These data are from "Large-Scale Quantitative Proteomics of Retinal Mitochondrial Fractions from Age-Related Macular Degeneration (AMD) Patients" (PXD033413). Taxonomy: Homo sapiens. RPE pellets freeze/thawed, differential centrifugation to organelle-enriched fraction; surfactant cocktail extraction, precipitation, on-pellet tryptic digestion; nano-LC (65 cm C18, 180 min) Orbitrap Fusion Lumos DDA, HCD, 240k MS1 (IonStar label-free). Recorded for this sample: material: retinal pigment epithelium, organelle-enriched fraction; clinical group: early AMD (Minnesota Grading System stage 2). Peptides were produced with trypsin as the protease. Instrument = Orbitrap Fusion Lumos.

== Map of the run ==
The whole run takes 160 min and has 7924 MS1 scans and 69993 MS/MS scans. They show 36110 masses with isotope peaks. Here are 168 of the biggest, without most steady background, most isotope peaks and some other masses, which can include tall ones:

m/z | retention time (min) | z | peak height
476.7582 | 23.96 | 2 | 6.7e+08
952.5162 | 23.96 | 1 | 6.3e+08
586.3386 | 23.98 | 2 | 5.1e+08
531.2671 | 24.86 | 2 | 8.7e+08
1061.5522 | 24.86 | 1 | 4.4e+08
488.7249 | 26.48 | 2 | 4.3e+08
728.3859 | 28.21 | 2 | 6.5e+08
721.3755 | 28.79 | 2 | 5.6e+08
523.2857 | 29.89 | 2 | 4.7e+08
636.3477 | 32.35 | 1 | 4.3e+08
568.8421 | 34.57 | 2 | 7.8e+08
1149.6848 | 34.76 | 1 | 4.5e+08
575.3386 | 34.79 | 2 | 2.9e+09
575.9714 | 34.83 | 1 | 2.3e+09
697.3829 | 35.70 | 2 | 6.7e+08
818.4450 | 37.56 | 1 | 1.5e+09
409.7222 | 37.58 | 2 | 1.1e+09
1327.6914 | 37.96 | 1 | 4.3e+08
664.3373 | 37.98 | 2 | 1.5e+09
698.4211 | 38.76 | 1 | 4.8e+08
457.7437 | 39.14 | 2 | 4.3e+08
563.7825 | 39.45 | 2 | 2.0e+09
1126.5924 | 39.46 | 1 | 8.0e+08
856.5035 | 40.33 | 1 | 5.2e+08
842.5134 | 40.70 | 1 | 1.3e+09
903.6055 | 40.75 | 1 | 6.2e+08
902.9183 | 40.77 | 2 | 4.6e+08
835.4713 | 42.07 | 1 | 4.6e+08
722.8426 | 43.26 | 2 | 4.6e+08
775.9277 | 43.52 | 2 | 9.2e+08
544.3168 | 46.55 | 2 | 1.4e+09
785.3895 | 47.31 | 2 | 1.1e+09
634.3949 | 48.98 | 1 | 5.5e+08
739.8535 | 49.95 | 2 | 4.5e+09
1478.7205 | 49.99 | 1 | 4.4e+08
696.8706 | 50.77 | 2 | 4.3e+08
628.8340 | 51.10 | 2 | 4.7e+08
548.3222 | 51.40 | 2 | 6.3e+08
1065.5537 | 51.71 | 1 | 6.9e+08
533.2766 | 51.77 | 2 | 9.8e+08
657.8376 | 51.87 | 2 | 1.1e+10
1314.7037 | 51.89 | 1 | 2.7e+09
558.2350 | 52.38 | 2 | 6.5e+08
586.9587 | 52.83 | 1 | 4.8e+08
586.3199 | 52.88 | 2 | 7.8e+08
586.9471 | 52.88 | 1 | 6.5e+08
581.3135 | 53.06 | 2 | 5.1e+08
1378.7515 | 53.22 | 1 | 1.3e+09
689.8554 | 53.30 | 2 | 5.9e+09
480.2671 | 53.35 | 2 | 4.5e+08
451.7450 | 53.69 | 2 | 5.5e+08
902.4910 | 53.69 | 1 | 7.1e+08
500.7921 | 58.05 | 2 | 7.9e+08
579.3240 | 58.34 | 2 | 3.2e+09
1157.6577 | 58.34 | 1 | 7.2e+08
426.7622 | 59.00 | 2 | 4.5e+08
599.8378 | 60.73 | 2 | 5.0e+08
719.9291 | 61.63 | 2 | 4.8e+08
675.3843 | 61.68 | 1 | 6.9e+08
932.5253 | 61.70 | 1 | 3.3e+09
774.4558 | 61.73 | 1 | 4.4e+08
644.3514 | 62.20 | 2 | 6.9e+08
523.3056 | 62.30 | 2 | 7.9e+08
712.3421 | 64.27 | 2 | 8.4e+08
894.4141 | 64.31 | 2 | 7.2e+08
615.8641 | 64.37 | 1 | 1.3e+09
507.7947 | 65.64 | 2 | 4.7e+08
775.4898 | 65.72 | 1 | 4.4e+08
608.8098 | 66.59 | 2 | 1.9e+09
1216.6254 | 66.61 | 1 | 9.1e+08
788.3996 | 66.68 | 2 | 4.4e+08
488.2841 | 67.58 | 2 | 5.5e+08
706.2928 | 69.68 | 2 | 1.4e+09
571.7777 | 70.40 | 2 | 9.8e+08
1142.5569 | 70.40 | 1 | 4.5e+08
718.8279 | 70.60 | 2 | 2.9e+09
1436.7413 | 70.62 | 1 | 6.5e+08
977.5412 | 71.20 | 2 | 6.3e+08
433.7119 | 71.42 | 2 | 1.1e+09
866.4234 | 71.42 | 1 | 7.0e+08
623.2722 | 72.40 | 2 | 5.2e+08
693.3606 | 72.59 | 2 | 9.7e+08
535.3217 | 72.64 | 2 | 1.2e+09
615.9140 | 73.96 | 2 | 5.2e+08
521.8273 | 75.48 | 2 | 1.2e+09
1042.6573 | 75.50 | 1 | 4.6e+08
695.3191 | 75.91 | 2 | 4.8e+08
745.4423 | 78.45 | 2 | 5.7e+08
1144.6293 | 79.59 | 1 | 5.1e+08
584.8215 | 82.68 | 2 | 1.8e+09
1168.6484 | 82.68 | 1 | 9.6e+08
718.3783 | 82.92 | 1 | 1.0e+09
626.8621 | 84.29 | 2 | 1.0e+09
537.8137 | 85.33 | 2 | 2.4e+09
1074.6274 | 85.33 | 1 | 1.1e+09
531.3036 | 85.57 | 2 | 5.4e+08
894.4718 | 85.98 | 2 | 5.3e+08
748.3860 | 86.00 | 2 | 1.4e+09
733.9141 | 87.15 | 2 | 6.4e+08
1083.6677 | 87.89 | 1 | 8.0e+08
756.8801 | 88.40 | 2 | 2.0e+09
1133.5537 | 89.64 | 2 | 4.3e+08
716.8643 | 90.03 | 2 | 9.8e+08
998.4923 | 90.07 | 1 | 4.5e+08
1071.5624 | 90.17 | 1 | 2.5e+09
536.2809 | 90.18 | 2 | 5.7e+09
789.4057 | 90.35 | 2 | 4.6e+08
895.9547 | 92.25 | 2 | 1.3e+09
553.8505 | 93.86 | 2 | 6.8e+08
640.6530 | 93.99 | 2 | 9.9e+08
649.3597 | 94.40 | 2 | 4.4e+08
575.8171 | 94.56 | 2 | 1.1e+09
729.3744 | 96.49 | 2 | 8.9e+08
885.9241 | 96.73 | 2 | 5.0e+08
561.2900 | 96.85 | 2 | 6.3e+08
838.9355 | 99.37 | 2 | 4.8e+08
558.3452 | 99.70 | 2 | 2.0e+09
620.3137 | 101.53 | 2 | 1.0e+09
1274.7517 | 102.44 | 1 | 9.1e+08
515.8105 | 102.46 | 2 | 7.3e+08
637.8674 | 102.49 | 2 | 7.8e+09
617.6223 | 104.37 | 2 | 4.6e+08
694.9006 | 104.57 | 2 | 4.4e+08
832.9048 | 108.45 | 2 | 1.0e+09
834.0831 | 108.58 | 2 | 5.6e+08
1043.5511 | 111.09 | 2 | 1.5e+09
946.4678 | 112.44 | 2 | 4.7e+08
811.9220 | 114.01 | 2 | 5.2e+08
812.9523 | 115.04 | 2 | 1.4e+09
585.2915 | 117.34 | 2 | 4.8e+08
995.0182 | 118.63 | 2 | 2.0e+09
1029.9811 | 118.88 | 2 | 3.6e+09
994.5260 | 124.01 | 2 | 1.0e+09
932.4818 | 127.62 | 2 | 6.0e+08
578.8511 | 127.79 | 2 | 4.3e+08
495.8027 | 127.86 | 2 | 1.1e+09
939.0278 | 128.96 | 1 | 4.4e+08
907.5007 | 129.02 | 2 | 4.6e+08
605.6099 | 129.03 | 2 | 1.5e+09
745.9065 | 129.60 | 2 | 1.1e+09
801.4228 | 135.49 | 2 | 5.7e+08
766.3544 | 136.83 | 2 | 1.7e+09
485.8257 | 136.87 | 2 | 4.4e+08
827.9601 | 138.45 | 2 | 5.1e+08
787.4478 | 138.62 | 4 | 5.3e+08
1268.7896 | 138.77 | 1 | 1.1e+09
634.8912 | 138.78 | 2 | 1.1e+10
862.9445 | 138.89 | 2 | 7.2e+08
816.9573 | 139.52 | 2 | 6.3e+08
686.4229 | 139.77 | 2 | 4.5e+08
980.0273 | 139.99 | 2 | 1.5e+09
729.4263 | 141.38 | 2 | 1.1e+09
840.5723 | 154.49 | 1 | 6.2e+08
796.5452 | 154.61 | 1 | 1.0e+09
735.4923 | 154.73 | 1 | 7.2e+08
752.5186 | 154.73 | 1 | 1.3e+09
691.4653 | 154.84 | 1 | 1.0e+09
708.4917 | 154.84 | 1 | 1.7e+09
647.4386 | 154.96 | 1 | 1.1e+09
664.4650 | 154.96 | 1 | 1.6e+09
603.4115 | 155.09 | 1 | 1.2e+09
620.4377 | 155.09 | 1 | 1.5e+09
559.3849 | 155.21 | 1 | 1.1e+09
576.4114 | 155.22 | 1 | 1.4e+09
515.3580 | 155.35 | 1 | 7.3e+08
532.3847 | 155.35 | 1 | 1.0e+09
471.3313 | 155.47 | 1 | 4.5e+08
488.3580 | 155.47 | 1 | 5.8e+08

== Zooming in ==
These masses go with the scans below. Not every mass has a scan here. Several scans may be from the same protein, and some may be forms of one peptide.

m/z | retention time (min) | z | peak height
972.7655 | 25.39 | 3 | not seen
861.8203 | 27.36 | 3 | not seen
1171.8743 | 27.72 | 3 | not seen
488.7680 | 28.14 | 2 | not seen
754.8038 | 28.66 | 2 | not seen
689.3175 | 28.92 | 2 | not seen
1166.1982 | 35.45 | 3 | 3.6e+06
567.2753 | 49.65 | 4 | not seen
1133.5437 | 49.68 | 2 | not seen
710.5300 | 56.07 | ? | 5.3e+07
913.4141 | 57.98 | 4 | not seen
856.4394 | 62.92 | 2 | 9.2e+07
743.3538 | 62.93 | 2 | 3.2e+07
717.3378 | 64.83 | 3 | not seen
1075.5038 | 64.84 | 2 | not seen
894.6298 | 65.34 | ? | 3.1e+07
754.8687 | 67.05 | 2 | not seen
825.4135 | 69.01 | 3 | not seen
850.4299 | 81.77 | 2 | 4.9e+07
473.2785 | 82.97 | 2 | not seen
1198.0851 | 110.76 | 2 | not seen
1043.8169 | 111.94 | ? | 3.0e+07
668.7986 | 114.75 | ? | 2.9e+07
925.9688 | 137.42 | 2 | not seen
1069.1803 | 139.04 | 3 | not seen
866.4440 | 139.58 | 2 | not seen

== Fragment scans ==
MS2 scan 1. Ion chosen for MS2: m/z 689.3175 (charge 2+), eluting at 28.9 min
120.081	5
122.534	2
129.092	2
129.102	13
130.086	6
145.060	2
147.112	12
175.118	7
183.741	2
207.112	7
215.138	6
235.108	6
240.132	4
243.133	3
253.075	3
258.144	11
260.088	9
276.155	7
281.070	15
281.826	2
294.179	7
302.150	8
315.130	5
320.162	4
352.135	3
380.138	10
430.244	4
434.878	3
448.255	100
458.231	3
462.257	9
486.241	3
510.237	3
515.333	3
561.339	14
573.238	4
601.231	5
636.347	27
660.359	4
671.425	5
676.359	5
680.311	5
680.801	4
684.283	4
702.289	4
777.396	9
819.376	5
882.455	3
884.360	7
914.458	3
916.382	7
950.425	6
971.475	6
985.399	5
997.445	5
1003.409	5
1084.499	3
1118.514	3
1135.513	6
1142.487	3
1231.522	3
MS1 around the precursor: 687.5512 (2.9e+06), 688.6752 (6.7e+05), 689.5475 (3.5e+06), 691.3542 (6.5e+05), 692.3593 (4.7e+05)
Call: SGDFGHTVDSVEK
Conf.: 0.99
Also possible: none in contention
From: Spectrin beta chain, erythrocytic (SPTB, P11277)
Peak labels:
* 147.112 = y1
* 276.155 = y2
* 462.257 = y4
* 676.359 = y6
* 777.396 = y7
* 914.458 = y8
* 971.475 = y9
* 486.241 = y9^2
* 145.060 = b2
* 260.088 = b3
* 601.231 = b6
* 702.289 = b7
* 916.382 = b9
* 1003.409 = b10
* 1231.522 = b12
* 129.102 = y1-H2O
* 130.086 = y1-NH3
* 258.144 = y2-H2O
* 684.283 = b7-H2O
* 985.399 = b10-H2O
* 573.238 = a6
* 680.311 = prec-H2O^2
* 680.801 = prec-NH3^2
* 120.081 = imm F

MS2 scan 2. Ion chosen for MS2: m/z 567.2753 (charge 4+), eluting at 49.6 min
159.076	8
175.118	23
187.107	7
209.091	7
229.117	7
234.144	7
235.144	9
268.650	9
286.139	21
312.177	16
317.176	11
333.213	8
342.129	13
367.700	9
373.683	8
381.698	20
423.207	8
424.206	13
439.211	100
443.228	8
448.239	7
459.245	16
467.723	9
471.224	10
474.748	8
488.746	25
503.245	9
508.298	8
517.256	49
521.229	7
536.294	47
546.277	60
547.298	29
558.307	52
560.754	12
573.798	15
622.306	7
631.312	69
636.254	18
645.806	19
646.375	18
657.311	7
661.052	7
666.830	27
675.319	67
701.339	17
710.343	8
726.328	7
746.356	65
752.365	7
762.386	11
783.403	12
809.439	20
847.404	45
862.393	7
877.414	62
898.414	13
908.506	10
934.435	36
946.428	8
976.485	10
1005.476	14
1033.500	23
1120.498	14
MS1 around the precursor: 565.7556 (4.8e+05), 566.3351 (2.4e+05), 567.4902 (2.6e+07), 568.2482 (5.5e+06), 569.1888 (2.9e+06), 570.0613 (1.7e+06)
Call: HRELPEDVGLDASTAESFHR
Conf.: 0.99
Also possible: none in contention
From: Spectrin beta chain, erythrocytic (SPTB, P11277)
Peak labels:
* 175.118 = y1
* 312.177 = y2
* 459.245 = y3
* 546.277 = y4
* 675.319 = y5
* 746.356 = y6
* 373.683 = y6^2
* 847.404 = y7
* 424.206 = y7^2
* 934.435 = y8
* 467.723 = y8^2
* 1005.476 = y9
* 503.245 = y9^2
* 1120.498 = y10
* 560.754 = y10^2
* 645.806 = y12^2
* 423.207 = b3
* 536.294 = b4
* 268.650 = b4^2
* 317.176 = b5^2
* 762.386 = b6
* 381.698 = b6^2
* 877.414 = b7
* 439.211 = b7^2
* 976.485 = b8
* 488.746 = b8^2
* 1033.500 = b9
* 517.256 = b9^2
* 573.798 = b10^2
* 631.312 = b11^2
* 666.830 = b12^2
* 710.343 = b13^2
* 657.311 = y5-H2O
* 622.306 = b11-H2O^2
* 701.339 = b13-H2O^2
* 508.298 = a4
* 159.076 = int. AS
* 229.117 = int. LD
* 286.139 = int. GLD
* 342.129 = int. PED

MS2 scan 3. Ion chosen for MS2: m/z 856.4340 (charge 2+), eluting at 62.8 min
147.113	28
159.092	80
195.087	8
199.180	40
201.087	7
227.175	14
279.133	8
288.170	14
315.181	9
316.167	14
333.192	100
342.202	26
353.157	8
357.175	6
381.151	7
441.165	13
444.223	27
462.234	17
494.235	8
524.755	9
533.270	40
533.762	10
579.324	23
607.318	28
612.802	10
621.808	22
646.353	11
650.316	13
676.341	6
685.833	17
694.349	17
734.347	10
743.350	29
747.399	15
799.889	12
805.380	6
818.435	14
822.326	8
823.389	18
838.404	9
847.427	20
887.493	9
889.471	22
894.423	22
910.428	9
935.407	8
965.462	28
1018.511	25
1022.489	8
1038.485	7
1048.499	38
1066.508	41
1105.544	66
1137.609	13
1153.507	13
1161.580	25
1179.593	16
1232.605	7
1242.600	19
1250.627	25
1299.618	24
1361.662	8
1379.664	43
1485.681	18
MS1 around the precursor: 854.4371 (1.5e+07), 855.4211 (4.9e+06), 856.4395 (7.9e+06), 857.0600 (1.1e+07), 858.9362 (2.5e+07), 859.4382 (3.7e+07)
Call: LIDAGHSEAATIAEWK
Conf.: 0.99
Also possible: none in contention
From: Spectrin beta chain, erythrocytic (SPTB, P11277)
Peak labels:
* 147.113 = y1
* 333.192 = y2
* 462.234 = y3
* 533.270 = y4
* 646.353 = y5
* 747.399 = y6
* 818.435 = y7
* 889.471 = y8
* 1018.511 = y9
* 1105.544 = y10
* 1242.600 = y11
* 621.808 = y11^2
* 1299.618 = y12
* 650.316 = y12^2
* 685.833 = y13^2
* 1485.681 = y14
* 743.350 = y14^2
* 799.889 = y15^2
* 227.175 = b2
* 342.202 = b3
* 607.318 = b6
* 694.349 = b7
* 823.389 = b8
* 894.423 = b9
* 965.462 = b10
* 1066.508 = b11
* 533.762 = b11^2
* 1179.593 = b12
* 1250.627 = b13
* 1379.664 = b14
* 315.181 = y2-H2O
* 316.167 = y2-NH3
* 444.223 = y3-H2O
* 612.802 = y11-H2O^2
* 734.347 = y14-H2O^2
* 676.341 = b7-H2O
* 805.380 = b8-H2O
* 1048.499 = b11-H2O
* 524.755 = b11-H2O^2
* 1161.580 = b12-H2O
* 1232.605 = b13-H2O
* 1361.662 = b14-H2O
* 199.180 = a2
* 579.324 = a6
* 847.427 = prec-H2O^2
* 195.087 = int. GH
* 201.087 = int. EA
* 353.157 = int. AGHS
* 357.175 = int. IDAG
* 381.151 = int. DAGH
* 159.092 = imm W

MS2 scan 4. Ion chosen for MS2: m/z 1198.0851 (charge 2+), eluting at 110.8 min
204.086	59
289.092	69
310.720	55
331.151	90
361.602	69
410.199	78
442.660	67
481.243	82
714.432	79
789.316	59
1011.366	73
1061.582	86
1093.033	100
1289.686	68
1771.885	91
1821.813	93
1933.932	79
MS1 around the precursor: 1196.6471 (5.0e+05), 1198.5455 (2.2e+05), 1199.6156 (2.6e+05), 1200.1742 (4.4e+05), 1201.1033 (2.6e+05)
Call: [Acetyl]-AAAGPAAGPTGPEPM[Oxidation]PSYAQLVQR
Conf.: 0.60
Also possible: none in contention
From: Ceramide synthase 1 (CERS1, P27544), if the peptide is right
Peak labels:
* 714.432 = y6
* 1061.582 = y9
* 410.199 = b5
* 481.243 = b6

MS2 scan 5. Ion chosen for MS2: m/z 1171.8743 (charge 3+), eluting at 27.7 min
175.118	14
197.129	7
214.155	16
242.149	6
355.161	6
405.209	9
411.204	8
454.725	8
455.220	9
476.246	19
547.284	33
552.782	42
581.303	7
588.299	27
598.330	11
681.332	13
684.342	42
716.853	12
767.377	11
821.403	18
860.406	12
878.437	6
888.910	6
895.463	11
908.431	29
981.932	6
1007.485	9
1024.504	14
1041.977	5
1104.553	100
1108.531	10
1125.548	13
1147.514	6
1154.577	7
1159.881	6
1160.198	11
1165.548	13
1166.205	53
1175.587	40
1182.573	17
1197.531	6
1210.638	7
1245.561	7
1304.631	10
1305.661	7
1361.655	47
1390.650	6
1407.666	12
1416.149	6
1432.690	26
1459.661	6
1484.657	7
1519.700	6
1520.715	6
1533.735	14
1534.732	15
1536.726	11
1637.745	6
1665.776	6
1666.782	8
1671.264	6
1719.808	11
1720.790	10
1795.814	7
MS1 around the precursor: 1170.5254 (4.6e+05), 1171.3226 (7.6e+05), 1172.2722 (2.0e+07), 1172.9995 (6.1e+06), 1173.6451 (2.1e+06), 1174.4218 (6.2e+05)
Call: QIAERPAEETGPQEEEGETAGEAPVSHHAATER
Conf.: 0.99
Also possible: none in contention
From: Spectrin beta chain, erythrocytic (SPTB, P11277)
Peak labels:
* 175.118 = y1
* 405.209 = y3
* 476.246 = y4
* 547.284 = y5
* 684.342 = y6
* 821.403 = y7
* 411.204 = y7^2
* 908.431 = y8
* 454.725 = y8^2
* 1104.553 = y10
* 552.782 = y10^2
* 1175.587 = y11
* 588.299 = y11^2
* 1304.631 = y12
* 1361.655 = y13
* 681.332 = y13^2
* 1432.690 = y14
* 716.853 = y14^2
* 1533.735 = y15
* 767.377 = y15^2
* 1719.808 = y17
* 860.406 = y17^2
* 1245.561 = y24^2
* 242.149 = b2
* 598.330 = b5
* 895.463 = b8
* 1024.504 = b9
* 1125.548 = b10
* 1182.573 = b11
* 1536.726 = b14
* 1665.776 = b15
* 1519.700 = b29^2
* 581.303 = b5-NH3
* 878.437 = b8-NH3
* 1108.531 = b10-NH3
* 1165.548 = b11-NH3
* 1390.650 = b13-NH3
* 888.910 = b16-H2O^2
* 981.932 = b18-H2O^2
* 214.155 = a2
* 1154.577 = a11
* 1166.205 = prec-NH3^3
* 197.129 = int. PV
* 355.161 = int. PQE
* 1534.732 = y15 M+1
* 1666.782 = b15 M+1

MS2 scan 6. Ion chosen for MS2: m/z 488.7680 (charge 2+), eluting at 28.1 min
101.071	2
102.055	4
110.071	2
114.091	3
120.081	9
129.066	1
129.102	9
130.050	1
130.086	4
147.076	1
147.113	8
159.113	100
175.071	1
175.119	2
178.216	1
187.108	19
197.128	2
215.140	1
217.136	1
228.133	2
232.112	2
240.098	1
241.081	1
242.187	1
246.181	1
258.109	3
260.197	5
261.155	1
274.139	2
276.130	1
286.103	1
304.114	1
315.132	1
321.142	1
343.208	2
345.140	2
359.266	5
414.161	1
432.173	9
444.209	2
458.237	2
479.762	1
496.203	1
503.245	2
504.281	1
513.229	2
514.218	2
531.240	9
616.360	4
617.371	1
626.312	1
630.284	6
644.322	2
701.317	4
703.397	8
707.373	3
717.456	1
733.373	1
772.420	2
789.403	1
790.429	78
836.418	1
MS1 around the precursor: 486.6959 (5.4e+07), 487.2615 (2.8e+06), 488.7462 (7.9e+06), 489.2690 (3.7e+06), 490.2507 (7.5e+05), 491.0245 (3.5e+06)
Call: SVSSEQVLK
Conf.: 0.99
Also possible: none in contention
From: Carbonic anhydrase 2 (CA2, P00918)
Peak labels:
* 147.113 = y1
* 260.197 = y2
* 359.266 = y3
* 616.360 = y5
* 703.397 = y6
* 790.429 = y7
* 187.108 = b2
* 274.139 = b3
* 129.102 = y1-H2O
* 130.086 = y1-NH3
* 242.187 = y2-H2O
* 772.420 = y7-H2O
* 159.113 = a2
* 479.762 = prec-H2O^2
* 147.076 = int. SS-CO
* 175.071 = int. SS
* 228.133 = int. QV
* 240.098 = int. EQ-H2O
* 258.109 = int. EQ
* 286.103 = int. SSE-H2O
* 304.114 = int. SSE
* 345.140 = int. SEQ
* 432.173 = int. SSEQ
* 444.209 = int. SEQV
* 101.071 = imm Q
* 102.055 = imm E

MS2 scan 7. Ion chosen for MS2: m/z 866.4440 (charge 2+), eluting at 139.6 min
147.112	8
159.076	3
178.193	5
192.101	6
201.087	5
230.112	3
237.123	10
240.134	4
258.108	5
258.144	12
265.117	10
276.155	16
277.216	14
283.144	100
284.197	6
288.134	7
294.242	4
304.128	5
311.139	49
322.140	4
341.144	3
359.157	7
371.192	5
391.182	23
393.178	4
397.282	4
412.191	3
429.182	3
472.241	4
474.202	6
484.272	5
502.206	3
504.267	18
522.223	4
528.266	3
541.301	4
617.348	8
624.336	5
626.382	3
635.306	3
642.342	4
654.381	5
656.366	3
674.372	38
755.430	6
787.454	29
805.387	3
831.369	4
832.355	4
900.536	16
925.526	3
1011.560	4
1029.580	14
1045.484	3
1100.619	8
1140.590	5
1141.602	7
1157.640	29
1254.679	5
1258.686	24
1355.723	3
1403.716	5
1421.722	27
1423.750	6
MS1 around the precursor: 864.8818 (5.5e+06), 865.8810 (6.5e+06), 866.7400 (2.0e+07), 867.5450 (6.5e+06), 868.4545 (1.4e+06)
Call: YFYTGAEILGLIDEK
Conf.: 0.99
Also possible: none in contention
From: Spectrin beta chain, erythrocytic (SPTB, P11277)
Peak labels:
* 147.112 = y1
* 276.155 = y2
* 391.182 = y3
* 504.267 = y4
* 617.348 = y5
* 674.372 = y6
* 787.454 = y7
* 900.536 = y8
* 1029.580 = y9
* 1100.619 = y10
* 1157.640 = y11
* 1258.686 = y12
* 311.139 = b2
* 474.202 = b3
* 832.355 = b7
* 258.144 = y2-H2O
* 656.366 = y6-H2O
* 283.144 = a2
* 159.076 = int. TG
* 201.087 = int. AE
* 230.112 = int. TGA
* 237.123 = int. YT-CO
* 258.108 = int. GAE
* 265.117 = int. YT
* 284.197 = int. ILG
* 304.128 = int. YTG-H2O
* 322.140 = int. YTG
* 359.157 = int. TGAE
* 371.192 = int. GAEI
* 393.178 = int. YTGA
* 397.282 = int. ILGL

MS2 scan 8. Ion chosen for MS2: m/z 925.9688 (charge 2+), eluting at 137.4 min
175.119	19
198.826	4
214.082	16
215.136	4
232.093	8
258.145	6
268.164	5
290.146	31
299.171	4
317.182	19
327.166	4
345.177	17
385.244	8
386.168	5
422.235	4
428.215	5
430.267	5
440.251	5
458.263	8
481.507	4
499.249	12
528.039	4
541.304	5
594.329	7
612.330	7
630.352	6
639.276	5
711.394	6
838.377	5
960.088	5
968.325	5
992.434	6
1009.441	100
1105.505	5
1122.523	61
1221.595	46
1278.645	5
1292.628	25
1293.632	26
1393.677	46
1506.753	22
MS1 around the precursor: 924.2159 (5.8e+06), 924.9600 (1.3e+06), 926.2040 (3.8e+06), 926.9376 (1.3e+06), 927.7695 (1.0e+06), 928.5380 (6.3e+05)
Call: SSGILTAVLPC[Carbamidomethyl]LAYDDR
Conf.: 0.99
Also possible: none in contention
From: Protein VAC14 homolog (VAC14, Q08AM6)
Peak labels:
* 175.119 = y1
* 290.146 = y2
* 639.276 = y5
* 1009.441 = y8
* 1122.523 = y9
* 1221.595 = y10
* 1292.628 = y11
* 1393.677 = y12
* 1506.753 = y13
* 232.093 = b3
* 345.177 = b4
* 458.263 = b5
* 1105.505 = y9-NH3
* 214.082 = b3-H2O
* 327.166 = b4-H2O
* 440.251 = b5-H2O
* 612.330 = b7-H2O
* 317.182 = a4
* 430.267 = a5
* 258.145 = int. SGI
* 385.244 = int. GILT
* 1293.632 = y11 M+1

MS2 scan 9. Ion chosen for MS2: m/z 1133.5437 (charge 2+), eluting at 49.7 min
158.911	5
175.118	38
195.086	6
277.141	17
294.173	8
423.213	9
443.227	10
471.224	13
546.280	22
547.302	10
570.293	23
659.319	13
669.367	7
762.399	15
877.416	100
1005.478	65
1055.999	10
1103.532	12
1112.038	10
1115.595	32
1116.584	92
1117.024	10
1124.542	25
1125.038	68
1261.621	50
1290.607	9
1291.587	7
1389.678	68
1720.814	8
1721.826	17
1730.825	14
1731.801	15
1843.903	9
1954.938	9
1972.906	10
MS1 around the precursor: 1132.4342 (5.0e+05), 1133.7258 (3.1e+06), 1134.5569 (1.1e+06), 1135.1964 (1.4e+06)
The same neutral mass as scan 2, in a different charge state and at about the same time. Recurring here: that scan's b3, b6, b7, y1, y4 and y9.
Call: HRELPEDVGLDASTAESFHR
Conf.: 0.99
Also possible: none in contention
From: Spectrin beta chain, erythrocytic (SPTB, P11277)
Peak labels:
* 175.118 = y1
* 546.280 = y4
* 1005.478 = y9
* 1290.607 = y12
* 1389.678 = y13
* 1730.825 = y16
* 1843.903 = y17
* 1972.906 = y18
* 294.173 = b2
* 423.213 = b3
* 762.399 = b6
* 877.416 = b7
* 1261.621 = b11
* 1720.814 = b16
* 1954.938 = b18
* 1055.999 = y19-H2O^2
* 277.141 = b2-NH3
* 1124.542 = prec-H2O^2
* 1125.038 = prec-NH3^2
* 1721.826 = b16 M+1

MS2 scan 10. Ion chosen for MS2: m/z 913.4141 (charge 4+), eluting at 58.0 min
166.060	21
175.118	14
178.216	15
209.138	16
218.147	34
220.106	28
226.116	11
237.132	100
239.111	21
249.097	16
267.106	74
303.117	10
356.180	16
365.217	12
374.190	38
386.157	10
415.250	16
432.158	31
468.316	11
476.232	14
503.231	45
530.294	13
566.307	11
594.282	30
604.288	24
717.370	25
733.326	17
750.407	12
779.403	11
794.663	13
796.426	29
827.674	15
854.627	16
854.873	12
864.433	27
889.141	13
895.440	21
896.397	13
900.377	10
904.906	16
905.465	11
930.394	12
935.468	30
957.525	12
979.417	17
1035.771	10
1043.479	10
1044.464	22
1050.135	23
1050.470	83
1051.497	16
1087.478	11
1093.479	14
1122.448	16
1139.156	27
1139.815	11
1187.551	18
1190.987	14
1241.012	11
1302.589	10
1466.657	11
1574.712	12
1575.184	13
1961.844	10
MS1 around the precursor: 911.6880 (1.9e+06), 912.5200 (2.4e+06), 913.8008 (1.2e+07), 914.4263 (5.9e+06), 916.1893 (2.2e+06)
Call: VHHEPQLSDKVHN[Deamidated]DAQSFDYDHDAFLGAEEAK
Conf.: 0.75
Also possible: VHHEPQLSDKVHNDAQ[Deamidated]SFDYDHDAFLGAEEAK (confidence 0.10)
The site of the modification is ambiguous.
From: Calumenin (CALU, O43852)
Peak labels under the best match:
* 218.147 = y2
* 476.232 = y4
* 604.288 = y6
* 717.370 = y7
* 864.433 = y8
* 935.468 = y9
* 1187.551 = y11
* 594.282 = y11^2
* 1302.589 = y12
* 733.326 = y13^2
* 1122.448 = y20^2
* 1190.987 = y21^2
* 1050.135 = y28^3
* 237.132 = b2
* 374.190 = b3
* 503.231 = b4
* 1043.479 = b9
* 1093.479 = b19^2
* 356.180 = b3-H2O
* 209.138 = a2
* 1050.470 = y28^3 M+1

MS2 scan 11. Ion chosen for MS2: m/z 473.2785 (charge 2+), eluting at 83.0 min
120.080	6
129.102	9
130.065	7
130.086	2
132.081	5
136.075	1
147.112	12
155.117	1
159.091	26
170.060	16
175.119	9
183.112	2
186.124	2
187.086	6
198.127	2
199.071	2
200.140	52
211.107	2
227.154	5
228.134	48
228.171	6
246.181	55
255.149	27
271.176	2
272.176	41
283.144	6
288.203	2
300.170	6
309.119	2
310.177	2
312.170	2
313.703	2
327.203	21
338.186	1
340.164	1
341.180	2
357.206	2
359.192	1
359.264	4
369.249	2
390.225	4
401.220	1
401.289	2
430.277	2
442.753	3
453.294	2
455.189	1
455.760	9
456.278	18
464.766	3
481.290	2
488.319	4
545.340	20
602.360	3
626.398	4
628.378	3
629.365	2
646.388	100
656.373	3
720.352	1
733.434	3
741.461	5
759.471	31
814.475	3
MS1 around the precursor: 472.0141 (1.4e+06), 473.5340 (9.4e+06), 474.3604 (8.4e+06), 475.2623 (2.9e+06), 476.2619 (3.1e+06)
Call: WLNKEKK
Conf.: 0.70
Also possible: none in contention
From: Interferon regulatory factor 2 (IRF2, P14316), if the peptide is right
Peak labels:
* 147.112 = y1
* 646.388 = y5
* 759.471 = y6
* 300.170 = b2
* 129.102 = y1-H2O
* 130.086 = y1-NH3
* 628.378 = y5-H2O
* 629.365 = y5-NH3
* 741.461 = y6-H2O
* 272.176 = a2
* 464.766 = prec-NH3^2
* 159.091 = imm W

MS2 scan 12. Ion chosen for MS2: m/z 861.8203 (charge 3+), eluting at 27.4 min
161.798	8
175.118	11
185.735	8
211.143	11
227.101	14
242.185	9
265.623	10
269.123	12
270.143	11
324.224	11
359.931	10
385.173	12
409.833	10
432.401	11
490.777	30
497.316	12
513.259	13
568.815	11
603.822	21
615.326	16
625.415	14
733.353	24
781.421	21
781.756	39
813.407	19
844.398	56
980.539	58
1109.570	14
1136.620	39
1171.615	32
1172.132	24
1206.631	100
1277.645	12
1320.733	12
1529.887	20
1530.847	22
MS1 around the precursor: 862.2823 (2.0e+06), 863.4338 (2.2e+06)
Call: LKPATDKDGKPLLPEPEEKPKPR
Conf.: 0.90
Also possible: none in contention
From: Calpastatin (CAST, P20810)
Peak labels:
* 175.118 = y1
* 497.316 = y4
* 625.415 = y5
* 980.539 = y8
* 490.777 = y8^2
* 1109.570 = y9
* 1206.631 = y10
* 603.822 = y10^2
* 1171.615 = y21^2
* 781.421 = y21^3
* 242.185 = b2
* 270.143 = int. PAT
* 324.224 = int. PLL
* 513.259 = int. PATDK
* 781.756 = y21^3 M+1

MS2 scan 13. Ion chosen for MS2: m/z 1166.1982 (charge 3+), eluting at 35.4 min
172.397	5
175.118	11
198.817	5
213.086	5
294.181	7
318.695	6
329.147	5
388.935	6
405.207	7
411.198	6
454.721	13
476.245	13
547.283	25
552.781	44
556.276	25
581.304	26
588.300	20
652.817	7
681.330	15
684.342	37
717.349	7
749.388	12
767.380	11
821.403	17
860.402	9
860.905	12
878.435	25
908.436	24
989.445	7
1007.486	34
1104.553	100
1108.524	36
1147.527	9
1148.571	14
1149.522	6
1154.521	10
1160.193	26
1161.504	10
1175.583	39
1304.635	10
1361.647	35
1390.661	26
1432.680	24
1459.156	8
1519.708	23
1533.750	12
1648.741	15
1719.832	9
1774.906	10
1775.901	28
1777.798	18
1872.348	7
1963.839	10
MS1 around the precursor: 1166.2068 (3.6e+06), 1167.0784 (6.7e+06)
Compared with scan 5, the neutral mass is about 17.03 Da lighter. Recurring here: that scan's y12, y13, y13^2, y14, y15, y15^2, y17 and y17^2. Shifted by that mass: scan 5's b5 to 581.304, b8 to 878.435, b9 to 1007.486, b10 to 1108.524, b14 to 1519.708.
Call: [Gln->pyro-Glu]-QIAERPAEETGPQEEEGETAGEAPVSHHAATER
Conf.: 0.99
Also possible: none in contention
From: Spectrin beta chain, erythrocytic (SPTB, P11277)
Peak labels:
* 175.118 = y1
* 405.207 = y3
* 476.245 = y4
* 547.283 = y5
* 684.342 = y6
* 821.403 = y7
* 411.198 = y7^2
* 908.436 = y8
* 454.721 = y8^2
* 1104.553 = y10
* 552.781 = y10^2
* 1175.583 = y11
* 588.300 = y11^2
* 1304.635 = y12
* 652.817 = y12^2
* 1361.647 = y13
* 681.330 = y13^2
* 1432.680 = y14
* 1533.750 = y15
* 767.380 = y15^2
* 1719.832 = y17
* 860.402 = y17^2
* 989.445 = y19^2
* 581.304 = b5
* 749.388 = b7
* 878.435 = b8
* 1007.486 = b9
* 1108.524 = b10
* 1390.661 = b13
* 1519.708 = b14
* 1648.741 = b15
* 1777.798 = b16
* 1963.839 = b18
* 1161.504 = b22^2
* 1147.527 = b11-H2O
* 1160.193 = prec-H2O^3
* 329.147 = int. AGEA
* 860.905 = y17^2 M+1

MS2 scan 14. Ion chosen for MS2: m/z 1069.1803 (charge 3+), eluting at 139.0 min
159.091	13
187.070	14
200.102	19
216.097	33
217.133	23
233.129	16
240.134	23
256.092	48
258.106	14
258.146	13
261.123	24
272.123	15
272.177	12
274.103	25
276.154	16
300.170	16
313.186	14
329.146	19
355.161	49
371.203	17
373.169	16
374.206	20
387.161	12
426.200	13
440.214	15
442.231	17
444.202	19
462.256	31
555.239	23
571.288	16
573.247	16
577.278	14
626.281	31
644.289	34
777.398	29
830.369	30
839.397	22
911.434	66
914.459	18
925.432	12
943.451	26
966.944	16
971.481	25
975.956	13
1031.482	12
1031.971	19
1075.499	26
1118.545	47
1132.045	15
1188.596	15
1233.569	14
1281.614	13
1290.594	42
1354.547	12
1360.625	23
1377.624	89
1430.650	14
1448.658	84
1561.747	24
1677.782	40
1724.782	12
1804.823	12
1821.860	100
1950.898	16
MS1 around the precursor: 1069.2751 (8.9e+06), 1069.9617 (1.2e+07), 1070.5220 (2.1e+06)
Compared with scan 1, this peptide measures about 1827.90 Da heavier. Shared peaks include that scan's y2, y4, y7, y8 and y9.
Call: DASVAEAWLIAQEPYLASGDFGHTVDSVEK
Conf.: 0.99
Also possible: none in contention
From: Spectrin beta chain, erythrocytic (SPTB, P11277)
Peak labels:
* 276.154 = y2
* 462.256 = y4
* 577.278 = y5
* 777.398 = y7
* 914.459 = y8
* 971.481 = y9
* 1118.545 = y10
* 1233.569 = y11
* 1290.594 = y12
* 1377.624 = y13
* 1448.658 = y14
* 1561.747 = y15
* 1724.782 = y16
* 1821.860 = y17
* 911.434 = y17^2
* 1950.898 = y18
* 975.956 = y18^2
* 1075.499 = y20^2
* 1132.045 = y21^2
* 1188.596 = y22^2
* 1281.614 = y23^2
* 187.070 = b2
* 274.103 = b3
* 373.169 = b4
* 444.202 = b5
* 573.247 = b6
* 644.289 = b7
* 830.369 = b8
* 943.451 = b9
* 258.146 = y2-H2O
* 1430.650 = y14-H2O
* 1804.823 = y17-NH3
* 966.944 = y18-H2O^2
* 1031.482 = y19-NH3^2
* 256.092 = b3-H2O
* 355.161 = b4-H2O
* 426.200 = b5-H2O
* 555.239 = b6-H2O
* 626.281 = b7-H2O
* 925.432 = b9-H2O
* 200.102 = int. AQ
* 216.097 = int. ASG
* 233.129 = int. PY-CO
* 258.106 = int. QE
* 261.123 = int. PY
* 272.123 = int. AEA
* 272.177 = int. WL-CO
* 300.170 = int. WL
* 313.186 = int. IAQ
* 329.146 = int. AQE
* 374.206 = int. PYL
* 442.231 = int. IAQE
* 159.091 = imm W

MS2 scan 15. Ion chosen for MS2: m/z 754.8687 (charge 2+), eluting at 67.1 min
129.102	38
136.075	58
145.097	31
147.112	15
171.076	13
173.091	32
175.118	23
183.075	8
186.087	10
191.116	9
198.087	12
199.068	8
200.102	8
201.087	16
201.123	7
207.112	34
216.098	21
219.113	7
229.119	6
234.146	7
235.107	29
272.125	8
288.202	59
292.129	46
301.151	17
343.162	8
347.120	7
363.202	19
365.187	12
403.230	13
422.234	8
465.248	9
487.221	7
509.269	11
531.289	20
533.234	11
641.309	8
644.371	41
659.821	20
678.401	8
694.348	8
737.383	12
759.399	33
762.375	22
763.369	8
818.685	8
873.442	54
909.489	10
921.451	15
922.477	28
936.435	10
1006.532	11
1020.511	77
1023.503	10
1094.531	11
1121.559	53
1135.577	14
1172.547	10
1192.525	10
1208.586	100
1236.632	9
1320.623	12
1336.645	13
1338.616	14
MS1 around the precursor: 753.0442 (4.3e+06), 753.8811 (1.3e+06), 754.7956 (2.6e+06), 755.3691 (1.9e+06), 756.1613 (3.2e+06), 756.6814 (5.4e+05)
Call: TAQSTFNDLQDLR
Conf.: 0.99
Also possible: none in contention
From: Ras-related protein Rap-1A (RAP1A, P62834) (or a close relative)
Peak labels:
* 175.118 = y1
* 288.202 = y2
* 403.230 = y3
* 531.289 = y4
* 644.371 = y5
* 759.399 = y6
* 873.442 = y7
* 1020.511 = y8
* 1121.559 = y9
* 1208.586 = y10
* 1336.645 = y11
* 173.091 = b2
* 301.151 = b3
* 659.821 = y11-H2O^2
* 145.097 = a2
* 198.087 = int. QS-H2O
* 200.102 = int. AQ
* 201.123 = int. DL-CO
* 216.098 = int. QS
* 229.119 = int. DL
* 343.162 = int. NDL

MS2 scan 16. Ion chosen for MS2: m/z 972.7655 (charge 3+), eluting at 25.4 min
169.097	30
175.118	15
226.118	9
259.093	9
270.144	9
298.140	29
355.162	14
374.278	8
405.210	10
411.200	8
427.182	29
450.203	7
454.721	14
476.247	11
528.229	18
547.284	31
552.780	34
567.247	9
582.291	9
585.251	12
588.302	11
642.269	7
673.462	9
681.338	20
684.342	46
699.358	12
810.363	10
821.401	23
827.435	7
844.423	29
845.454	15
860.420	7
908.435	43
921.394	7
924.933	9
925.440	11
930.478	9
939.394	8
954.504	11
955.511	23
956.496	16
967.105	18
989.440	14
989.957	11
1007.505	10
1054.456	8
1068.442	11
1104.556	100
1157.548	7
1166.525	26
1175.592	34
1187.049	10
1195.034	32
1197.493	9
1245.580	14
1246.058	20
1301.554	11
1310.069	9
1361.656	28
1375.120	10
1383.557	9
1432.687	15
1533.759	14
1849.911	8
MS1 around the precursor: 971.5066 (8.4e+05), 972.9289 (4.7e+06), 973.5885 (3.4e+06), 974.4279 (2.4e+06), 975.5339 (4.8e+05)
Relative to scan 5, this peptide measures about 597.33 Da lighter. Recurring here: that scan's y10, y10^2, y11, y11^2, y13, y13^2, y14 and y15. Moved by the same mass: scan 5's b8 to 298.140 (b3 here), b9 to 427.182 (b4 here), b10 to 528.229 (b5 here), b11 to 585.251 (b6 here), b14 to 939.394 (b9 here).
Call: PAEETGPQEEEGETAGEAPVSHHAATER
Conf.: 0.99
Also possible: none in contention
From: Spectrin beta chain, erythrocytic (SPTB, P11277)
Peak labels:
* 175.118 = y1
* 405.210 = y3
* 476.247 = y4
* 547.284 = y5
* 684.342 = y6
* 821.401 = y7
* 411.200 = y7^2
* 908.435 = y8
* 454.721 = y8^2
* 1007.505 = y9
* 1104.556 = y10
* 552.780 = y10^2
* 1175.592 = y11
* 588.302 = y11^2
* 1361.656 = y13
* 681.338 = y13^2
* 1432.687 = y14
* 1533.759 = y15
* 924.933 = y18^2
* 989.440 = y19^2
* 1166.525 = y22^2
* 1195.034 = y23^2
* 1310.069 = y25^2
* 169.097 = b2
* 298.140 = b3
* 427.182 = b4
* 528.229 = b5
* 585.251 = b6
* 810.363 = b8
* 939.394 = b9
* 1068.442 = b10
* 1197.493 = b11
* 1383.557 = b13
* 1301.554 = y25-NH3^2
* 567.247 = b6-H2O
* 921.394 = b9-H2O
* 270.144 = a3
* 967.105 = prec-NH3^3
* 226.118 = int. PQ
* 259.093 = int. EE
* 355.162 = int. PQE
* 925.440 = y18^2 M+1

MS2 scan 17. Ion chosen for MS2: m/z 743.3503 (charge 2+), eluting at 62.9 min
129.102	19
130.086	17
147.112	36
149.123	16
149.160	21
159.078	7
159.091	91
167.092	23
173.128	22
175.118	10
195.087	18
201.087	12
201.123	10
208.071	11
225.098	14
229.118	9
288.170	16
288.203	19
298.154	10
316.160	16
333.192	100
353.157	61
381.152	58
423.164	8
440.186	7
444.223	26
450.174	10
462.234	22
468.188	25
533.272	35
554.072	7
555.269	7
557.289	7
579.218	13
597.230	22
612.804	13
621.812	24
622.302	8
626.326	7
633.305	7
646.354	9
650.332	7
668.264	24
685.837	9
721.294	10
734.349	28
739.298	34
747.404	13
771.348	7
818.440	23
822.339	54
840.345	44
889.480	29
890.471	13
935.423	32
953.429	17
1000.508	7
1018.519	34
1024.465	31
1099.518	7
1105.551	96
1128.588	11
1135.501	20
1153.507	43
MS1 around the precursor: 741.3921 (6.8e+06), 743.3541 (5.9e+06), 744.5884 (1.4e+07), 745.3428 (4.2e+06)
Relative to scan 3, this peptide measures about 226.17 Da lighter. The two peak together, so the shorter may have broken off the longer in the ion source. Shared peaks include that scan's y5, y6, y7, y8, y9, y10, y11^2 and y13^2. Moved by the same mass: that scan's b6 to 381.152 (b4 here), b7 to 468.188 (b5 here), b8 to 597.230 (b6 here), b9 to 668.264 (b7 here), b10 to 739.298 (b8 here).
Call: DAGHSEAATIAEWK
Conf.: 0.99
Also possible: none in contention
From: Spectrin beta chain, erythrocytic (SPTB, P11277)
Peak labels:
* 147.112 = y1
* 333.192 = y2
* 462.234 = y3
* 533.272 = y4
* 646.354 = y5
* 747.404 = y6
* 818.440 = y7
* 889.480 = y8
* 1018.519 = y9
* 1105.551 = y10
* 621.812 = y11^2
* 685.837 = y13^2
* 381.152 = b4
* 468.188 = b5
* 597.230 = b6
* 668.264 = b7
* 739.298 = b8
* 840.345 = b9
* 953.429 = b10
* 1024.465 = b11
* 1153.507 = b12
* 129.102 = y1-H2O
* 130.086 = y1-NH3
* 316.160 = y2-NH3
* 444.223 = y3-H2O
* 1000.508 = y9-H2O
* 612.804 = y11-H2O^2
* 450.174 = b5-H2O
* 579.218 = b6-H2O
* 721.294 = b8-H2O
* 822.339 = b9-H2O
* 935.423 = b10-H2O
* 1135.501 = b12-H2O
* 159.078 = a2
* 353.157 = a4
* 440.186 = a5
* 734.349 = prec-H2O^2
* 167.092 = int. GH-CO
* 195.087 = int. GH
* 201.087 = int. EA
* 225.098 = int. HS
* 159.091 = imm W

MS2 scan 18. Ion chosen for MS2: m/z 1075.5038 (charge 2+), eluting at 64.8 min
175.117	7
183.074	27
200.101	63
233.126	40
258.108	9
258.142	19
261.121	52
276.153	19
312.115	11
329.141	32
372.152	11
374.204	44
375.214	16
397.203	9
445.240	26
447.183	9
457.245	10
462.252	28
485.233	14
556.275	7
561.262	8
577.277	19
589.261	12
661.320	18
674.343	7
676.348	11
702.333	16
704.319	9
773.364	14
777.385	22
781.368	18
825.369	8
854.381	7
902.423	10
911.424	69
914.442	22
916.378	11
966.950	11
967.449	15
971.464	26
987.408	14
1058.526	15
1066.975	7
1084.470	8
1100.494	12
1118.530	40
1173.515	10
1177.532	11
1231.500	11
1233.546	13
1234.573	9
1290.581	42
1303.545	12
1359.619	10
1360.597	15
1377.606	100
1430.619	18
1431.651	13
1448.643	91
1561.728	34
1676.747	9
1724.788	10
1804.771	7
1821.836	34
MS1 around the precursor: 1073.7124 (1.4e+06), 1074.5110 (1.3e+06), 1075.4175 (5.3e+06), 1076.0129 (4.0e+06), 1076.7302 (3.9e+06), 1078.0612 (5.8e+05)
Relative to scan 1, this peptide measures about 772.37 Da heavier. The peaks in common include scan 1's y2, y4, y6, y7, y8 and y9.
Call: AQEPYLASGDFGHTVDSVEK
Conf.: 0.99
Also possible: none in contention
From: Spectrin beta chain, erythrocytic (SPTB, P11277)
Peak labels:
* 276.153 = y2
* 375.214 = y3
* 462.252 = y4
* 577.277 = y5
* 676.348 = y6
* 777.385 = y7
* 914.442 = y8
* 971.464 = y9
* 1118.530 = y10
* 1233.546 = y11
* 1290.581 = y12
* 1377.606 = y13
* 1448.643 = y14
* 1561.728 = y15
* 781.368 = y15^2
* 1724.788 = y16
* 1821.836 = y17
* 911.424 = y17^2
* 200.101 = b2
* 329.141 = b3
* 589.261 = b5
* 702.333 = b6
* 773.364 = b7
* 258.142 = y2-H2O
* 1359.619 = y13-H2O
* 1360.597 = y13-NH3
* 1430.619 = y14-H2O
* 854.381 = y16-NH3^2
* 902.423 = y17-H2O^2
* 966.950 = y18-H2O^2
* 183.074 = b2-NH3
* 312.115 = b3-NH3
* 561.262 = a5
* 674.343 = a6
* 1066.975 = prec-NH3^2
* 233.126 = int. PY-CO
* 261.121 = int. PY
* 374.204 = int. PYL
* 445.240 = int. PYLA
* 967.449 = y18-H2O^2 M+1

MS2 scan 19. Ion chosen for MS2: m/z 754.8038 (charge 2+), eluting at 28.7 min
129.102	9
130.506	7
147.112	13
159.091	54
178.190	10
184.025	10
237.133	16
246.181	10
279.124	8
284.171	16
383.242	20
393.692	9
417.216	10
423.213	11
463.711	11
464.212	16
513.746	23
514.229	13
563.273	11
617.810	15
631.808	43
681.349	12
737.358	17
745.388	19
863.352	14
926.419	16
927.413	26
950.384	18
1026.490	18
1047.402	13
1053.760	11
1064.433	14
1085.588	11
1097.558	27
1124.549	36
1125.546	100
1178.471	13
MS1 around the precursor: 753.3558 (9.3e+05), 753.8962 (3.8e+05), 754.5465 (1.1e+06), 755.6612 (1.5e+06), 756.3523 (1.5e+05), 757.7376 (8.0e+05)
Call: SGWNNSSFDDDHK
Conf.: 0.99
Also possible: none in contention
From: Plakophilin-4 (PKP4, Q99569)
Peak labels:
* 147.112 = y1
* 284.171 = y2
* 514.229 = y4
* 863.352 = y7
* 950.384 = y8
* 1064.433 = y9
* 1178.471 = y10
* 129.102 = y1-H2O
* 1047.402 = y9-NH3
* 159.091 = imm W

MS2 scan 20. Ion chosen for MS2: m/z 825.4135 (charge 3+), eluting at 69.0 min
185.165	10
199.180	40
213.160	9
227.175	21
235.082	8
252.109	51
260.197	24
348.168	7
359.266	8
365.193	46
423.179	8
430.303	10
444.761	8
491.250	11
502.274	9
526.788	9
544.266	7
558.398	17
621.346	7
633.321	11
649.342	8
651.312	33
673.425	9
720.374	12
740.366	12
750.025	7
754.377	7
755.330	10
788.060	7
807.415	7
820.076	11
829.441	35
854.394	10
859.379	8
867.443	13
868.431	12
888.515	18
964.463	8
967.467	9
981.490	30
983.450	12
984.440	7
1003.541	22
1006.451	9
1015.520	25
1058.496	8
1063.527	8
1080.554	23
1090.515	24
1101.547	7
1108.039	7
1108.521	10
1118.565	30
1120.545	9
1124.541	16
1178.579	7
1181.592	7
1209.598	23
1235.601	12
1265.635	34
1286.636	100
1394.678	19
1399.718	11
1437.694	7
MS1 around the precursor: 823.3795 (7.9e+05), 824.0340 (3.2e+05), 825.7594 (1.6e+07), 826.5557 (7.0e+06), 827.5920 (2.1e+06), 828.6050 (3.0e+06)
Call: ILNNGHAFNVEFDDSQDKAVLK
Conf.: 0.99
Also possible: none in contention
From: Carbonic anhydrase 2 (CA2, P00918)
Peak labels:
* 260.197 = y2
* 359.266 = y3
* 430.303 = y4
* 558.398 = y5
* 673.425 = y6
* 888.515 = y8
* 444.761 = y8^2
* 1003.541 = y9
* 502.274 = y9^2
* 1118.565 = y10
* 1265.635 = y11
* 633.321 = y11^2
* 1394.678 = y12
* 1124.541 = y20^2
* 750.025 = y20^3
* 227.175 = b2
* 649.342 = b6
* 720.374 = b7
* 867.443 = b8
* 981.490 = b9
* 491.250 = b9^2
* 1080.554 = b10
* 1209.598 = b11
* 1058.496 = b19^2
* 1101.547 = y10-NH3
* 964.463 = b9-NH3
* 1063.527 = b10-NH3
* 199.180 = a2
* 621.346 = a6
* 185.165 = int. VL-CO
* 213.160 = int. VL

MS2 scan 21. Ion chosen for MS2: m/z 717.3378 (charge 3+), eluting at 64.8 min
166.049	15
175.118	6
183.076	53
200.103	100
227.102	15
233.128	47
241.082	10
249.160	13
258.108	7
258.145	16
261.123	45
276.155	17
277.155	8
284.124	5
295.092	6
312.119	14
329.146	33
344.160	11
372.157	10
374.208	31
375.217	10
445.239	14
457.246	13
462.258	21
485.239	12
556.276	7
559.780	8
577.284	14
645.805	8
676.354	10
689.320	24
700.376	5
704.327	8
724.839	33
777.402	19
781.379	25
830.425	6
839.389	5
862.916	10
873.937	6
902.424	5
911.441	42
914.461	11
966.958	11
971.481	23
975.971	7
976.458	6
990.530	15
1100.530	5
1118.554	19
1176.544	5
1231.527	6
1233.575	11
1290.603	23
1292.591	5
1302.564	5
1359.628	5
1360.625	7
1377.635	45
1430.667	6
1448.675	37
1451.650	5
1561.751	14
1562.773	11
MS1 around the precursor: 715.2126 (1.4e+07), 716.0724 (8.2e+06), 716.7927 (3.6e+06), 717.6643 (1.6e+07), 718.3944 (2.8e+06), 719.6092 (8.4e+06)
Same neutral mass as scan 18, in a different charge state and at about the same time. The peaks in common include scan 18's y8, y9, y10, y12, y13, y15, y15^2 and y17^2.
Call: AQEPYLASGDFGHTVDSVEK
Conf.: 0.99
Also possible: none in contention
From: Spectrin beta chain, erythrocytic (SPTB, P11277)
Peak labels:
* 276.155 = y2
* 462.258 = y4
* 577.284 = y5
* 676.354 = y6
* 777.402 = y7
* 914.461 = y8
* 971.481 = y9
* 1118.554 = y10
* 559.780 = y10^2
* 1233.575 = y11
* 1290.603 = y12
* 645.805 = y12^2
* 1377.635 = y13
* 689.320 = y13^2
* 1448.675 = y14
* 724.839 = y14^2
* 1561.751 = y15
* 781.379 = y15^2
* 862.916 = y16^2
* 911.441 = y17^2
* 975.971 = y18^2
* 200.103 = b2
* 329.146 = b3
* 258.145 = y2-H2O
* 1100.530 = y10-H2O
* 1359.628 = y13-H2O
* 1430.667 = y14-H2O
* 902.424 = y17-H2O^2
* 966.958 = y18-H2O^2
* 183.076 = b2-NH3
* 312.119 = b3-NH3
* 227.102 = int. EP
* 233.128 = int. PY-CO
* 249.160 = int. YL-CO
* 258.108 = int. QE
* 261.123 = int. PY
* 277.155 = int. YL
* 374.208 = int. PYL
* 1360.625 = y13-H2O M+1

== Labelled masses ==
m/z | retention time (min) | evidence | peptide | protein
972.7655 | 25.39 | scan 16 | PAEETGPQEEEGETAGEAPVSHHAATER | SPTB
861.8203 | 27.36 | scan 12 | LKPATDKDGKPLLPEPEEKPKPR | CAST
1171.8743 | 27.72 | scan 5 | QIAERPAEETGPQEEEGETAGEAPVSHHAATER | SPTB
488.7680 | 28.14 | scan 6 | SVSSEQVLK | CA2
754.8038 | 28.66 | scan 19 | SGWNNSSFDDDHK | PKP4
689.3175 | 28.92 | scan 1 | SGDFGHTVDSVEK | SPTB
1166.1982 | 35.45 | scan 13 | [Gln->pyro-Glu]-QIAERPAEETGPQEEEGETAGEAPVSHHAATER | SPTB
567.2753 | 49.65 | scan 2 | HRELPEDVGLDASTAESFHR | SPTB
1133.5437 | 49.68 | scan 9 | HRELPEDVGLDASTAESFHR | SPTB
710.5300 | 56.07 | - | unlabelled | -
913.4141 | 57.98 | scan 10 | VHHEPQLSDKVHN[Deamidated]DAQSFDYDHDAFLGAEEAK (site uncertain) | CALU
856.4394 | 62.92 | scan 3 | LIDAGHSEAATIAEWK | SPTB
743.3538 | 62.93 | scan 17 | DAGHSEAATIAEWK | SPTB
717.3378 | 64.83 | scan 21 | AQEPYLASGDFGHTVDSVEK | SPTB
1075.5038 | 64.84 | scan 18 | AQEPYLASGDFGHTVDSVEK | SPTB
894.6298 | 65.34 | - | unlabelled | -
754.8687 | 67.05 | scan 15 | TAQSTFNDLQDLR | RAP1A (or a close relative)
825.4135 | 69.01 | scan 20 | ILNNGHAFNVEFDDSQDKAVLK | CA2
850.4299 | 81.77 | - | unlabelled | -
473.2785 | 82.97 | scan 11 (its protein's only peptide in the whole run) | WLNKEKK (uncertain) | IRF2, if the peptide is right (rests on one peptide)
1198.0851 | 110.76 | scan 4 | [Acetyl]-AAAGPAAGPTGPEPM[Oxidation]PSYAQLVQR (uncertain) | CERS1, if the peptide is right
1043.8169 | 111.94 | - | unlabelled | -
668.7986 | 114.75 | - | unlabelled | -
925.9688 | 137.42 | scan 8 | SSGILTAVLPC[Carbamidomethyl]LAYDDR | VAC14
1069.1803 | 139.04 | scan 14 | DASVAEAWLIAQEPYLASGDFGHTVDSVEK | SPTB
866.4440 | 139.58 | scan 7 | YFYTGAEILGLIDEK | SPTB

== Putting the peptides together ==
- Scans 1, 2, 3, 5, 7, 9, 13, 14, 16, 17, 18 and 21: 9 peptides of Spectrin beta chain, erythrocytic (SPTB, P11277). These scans cover residues 1757-1772, 1802-1836, 2017-2046 and 2080-2112 of its 2137 residues.
- Scans 6 and 20: 2 peptides of Carbonic anhydrase 2 (CA2, P00918). These scans cover residues 59-80 and 216-224 of its 260 residues.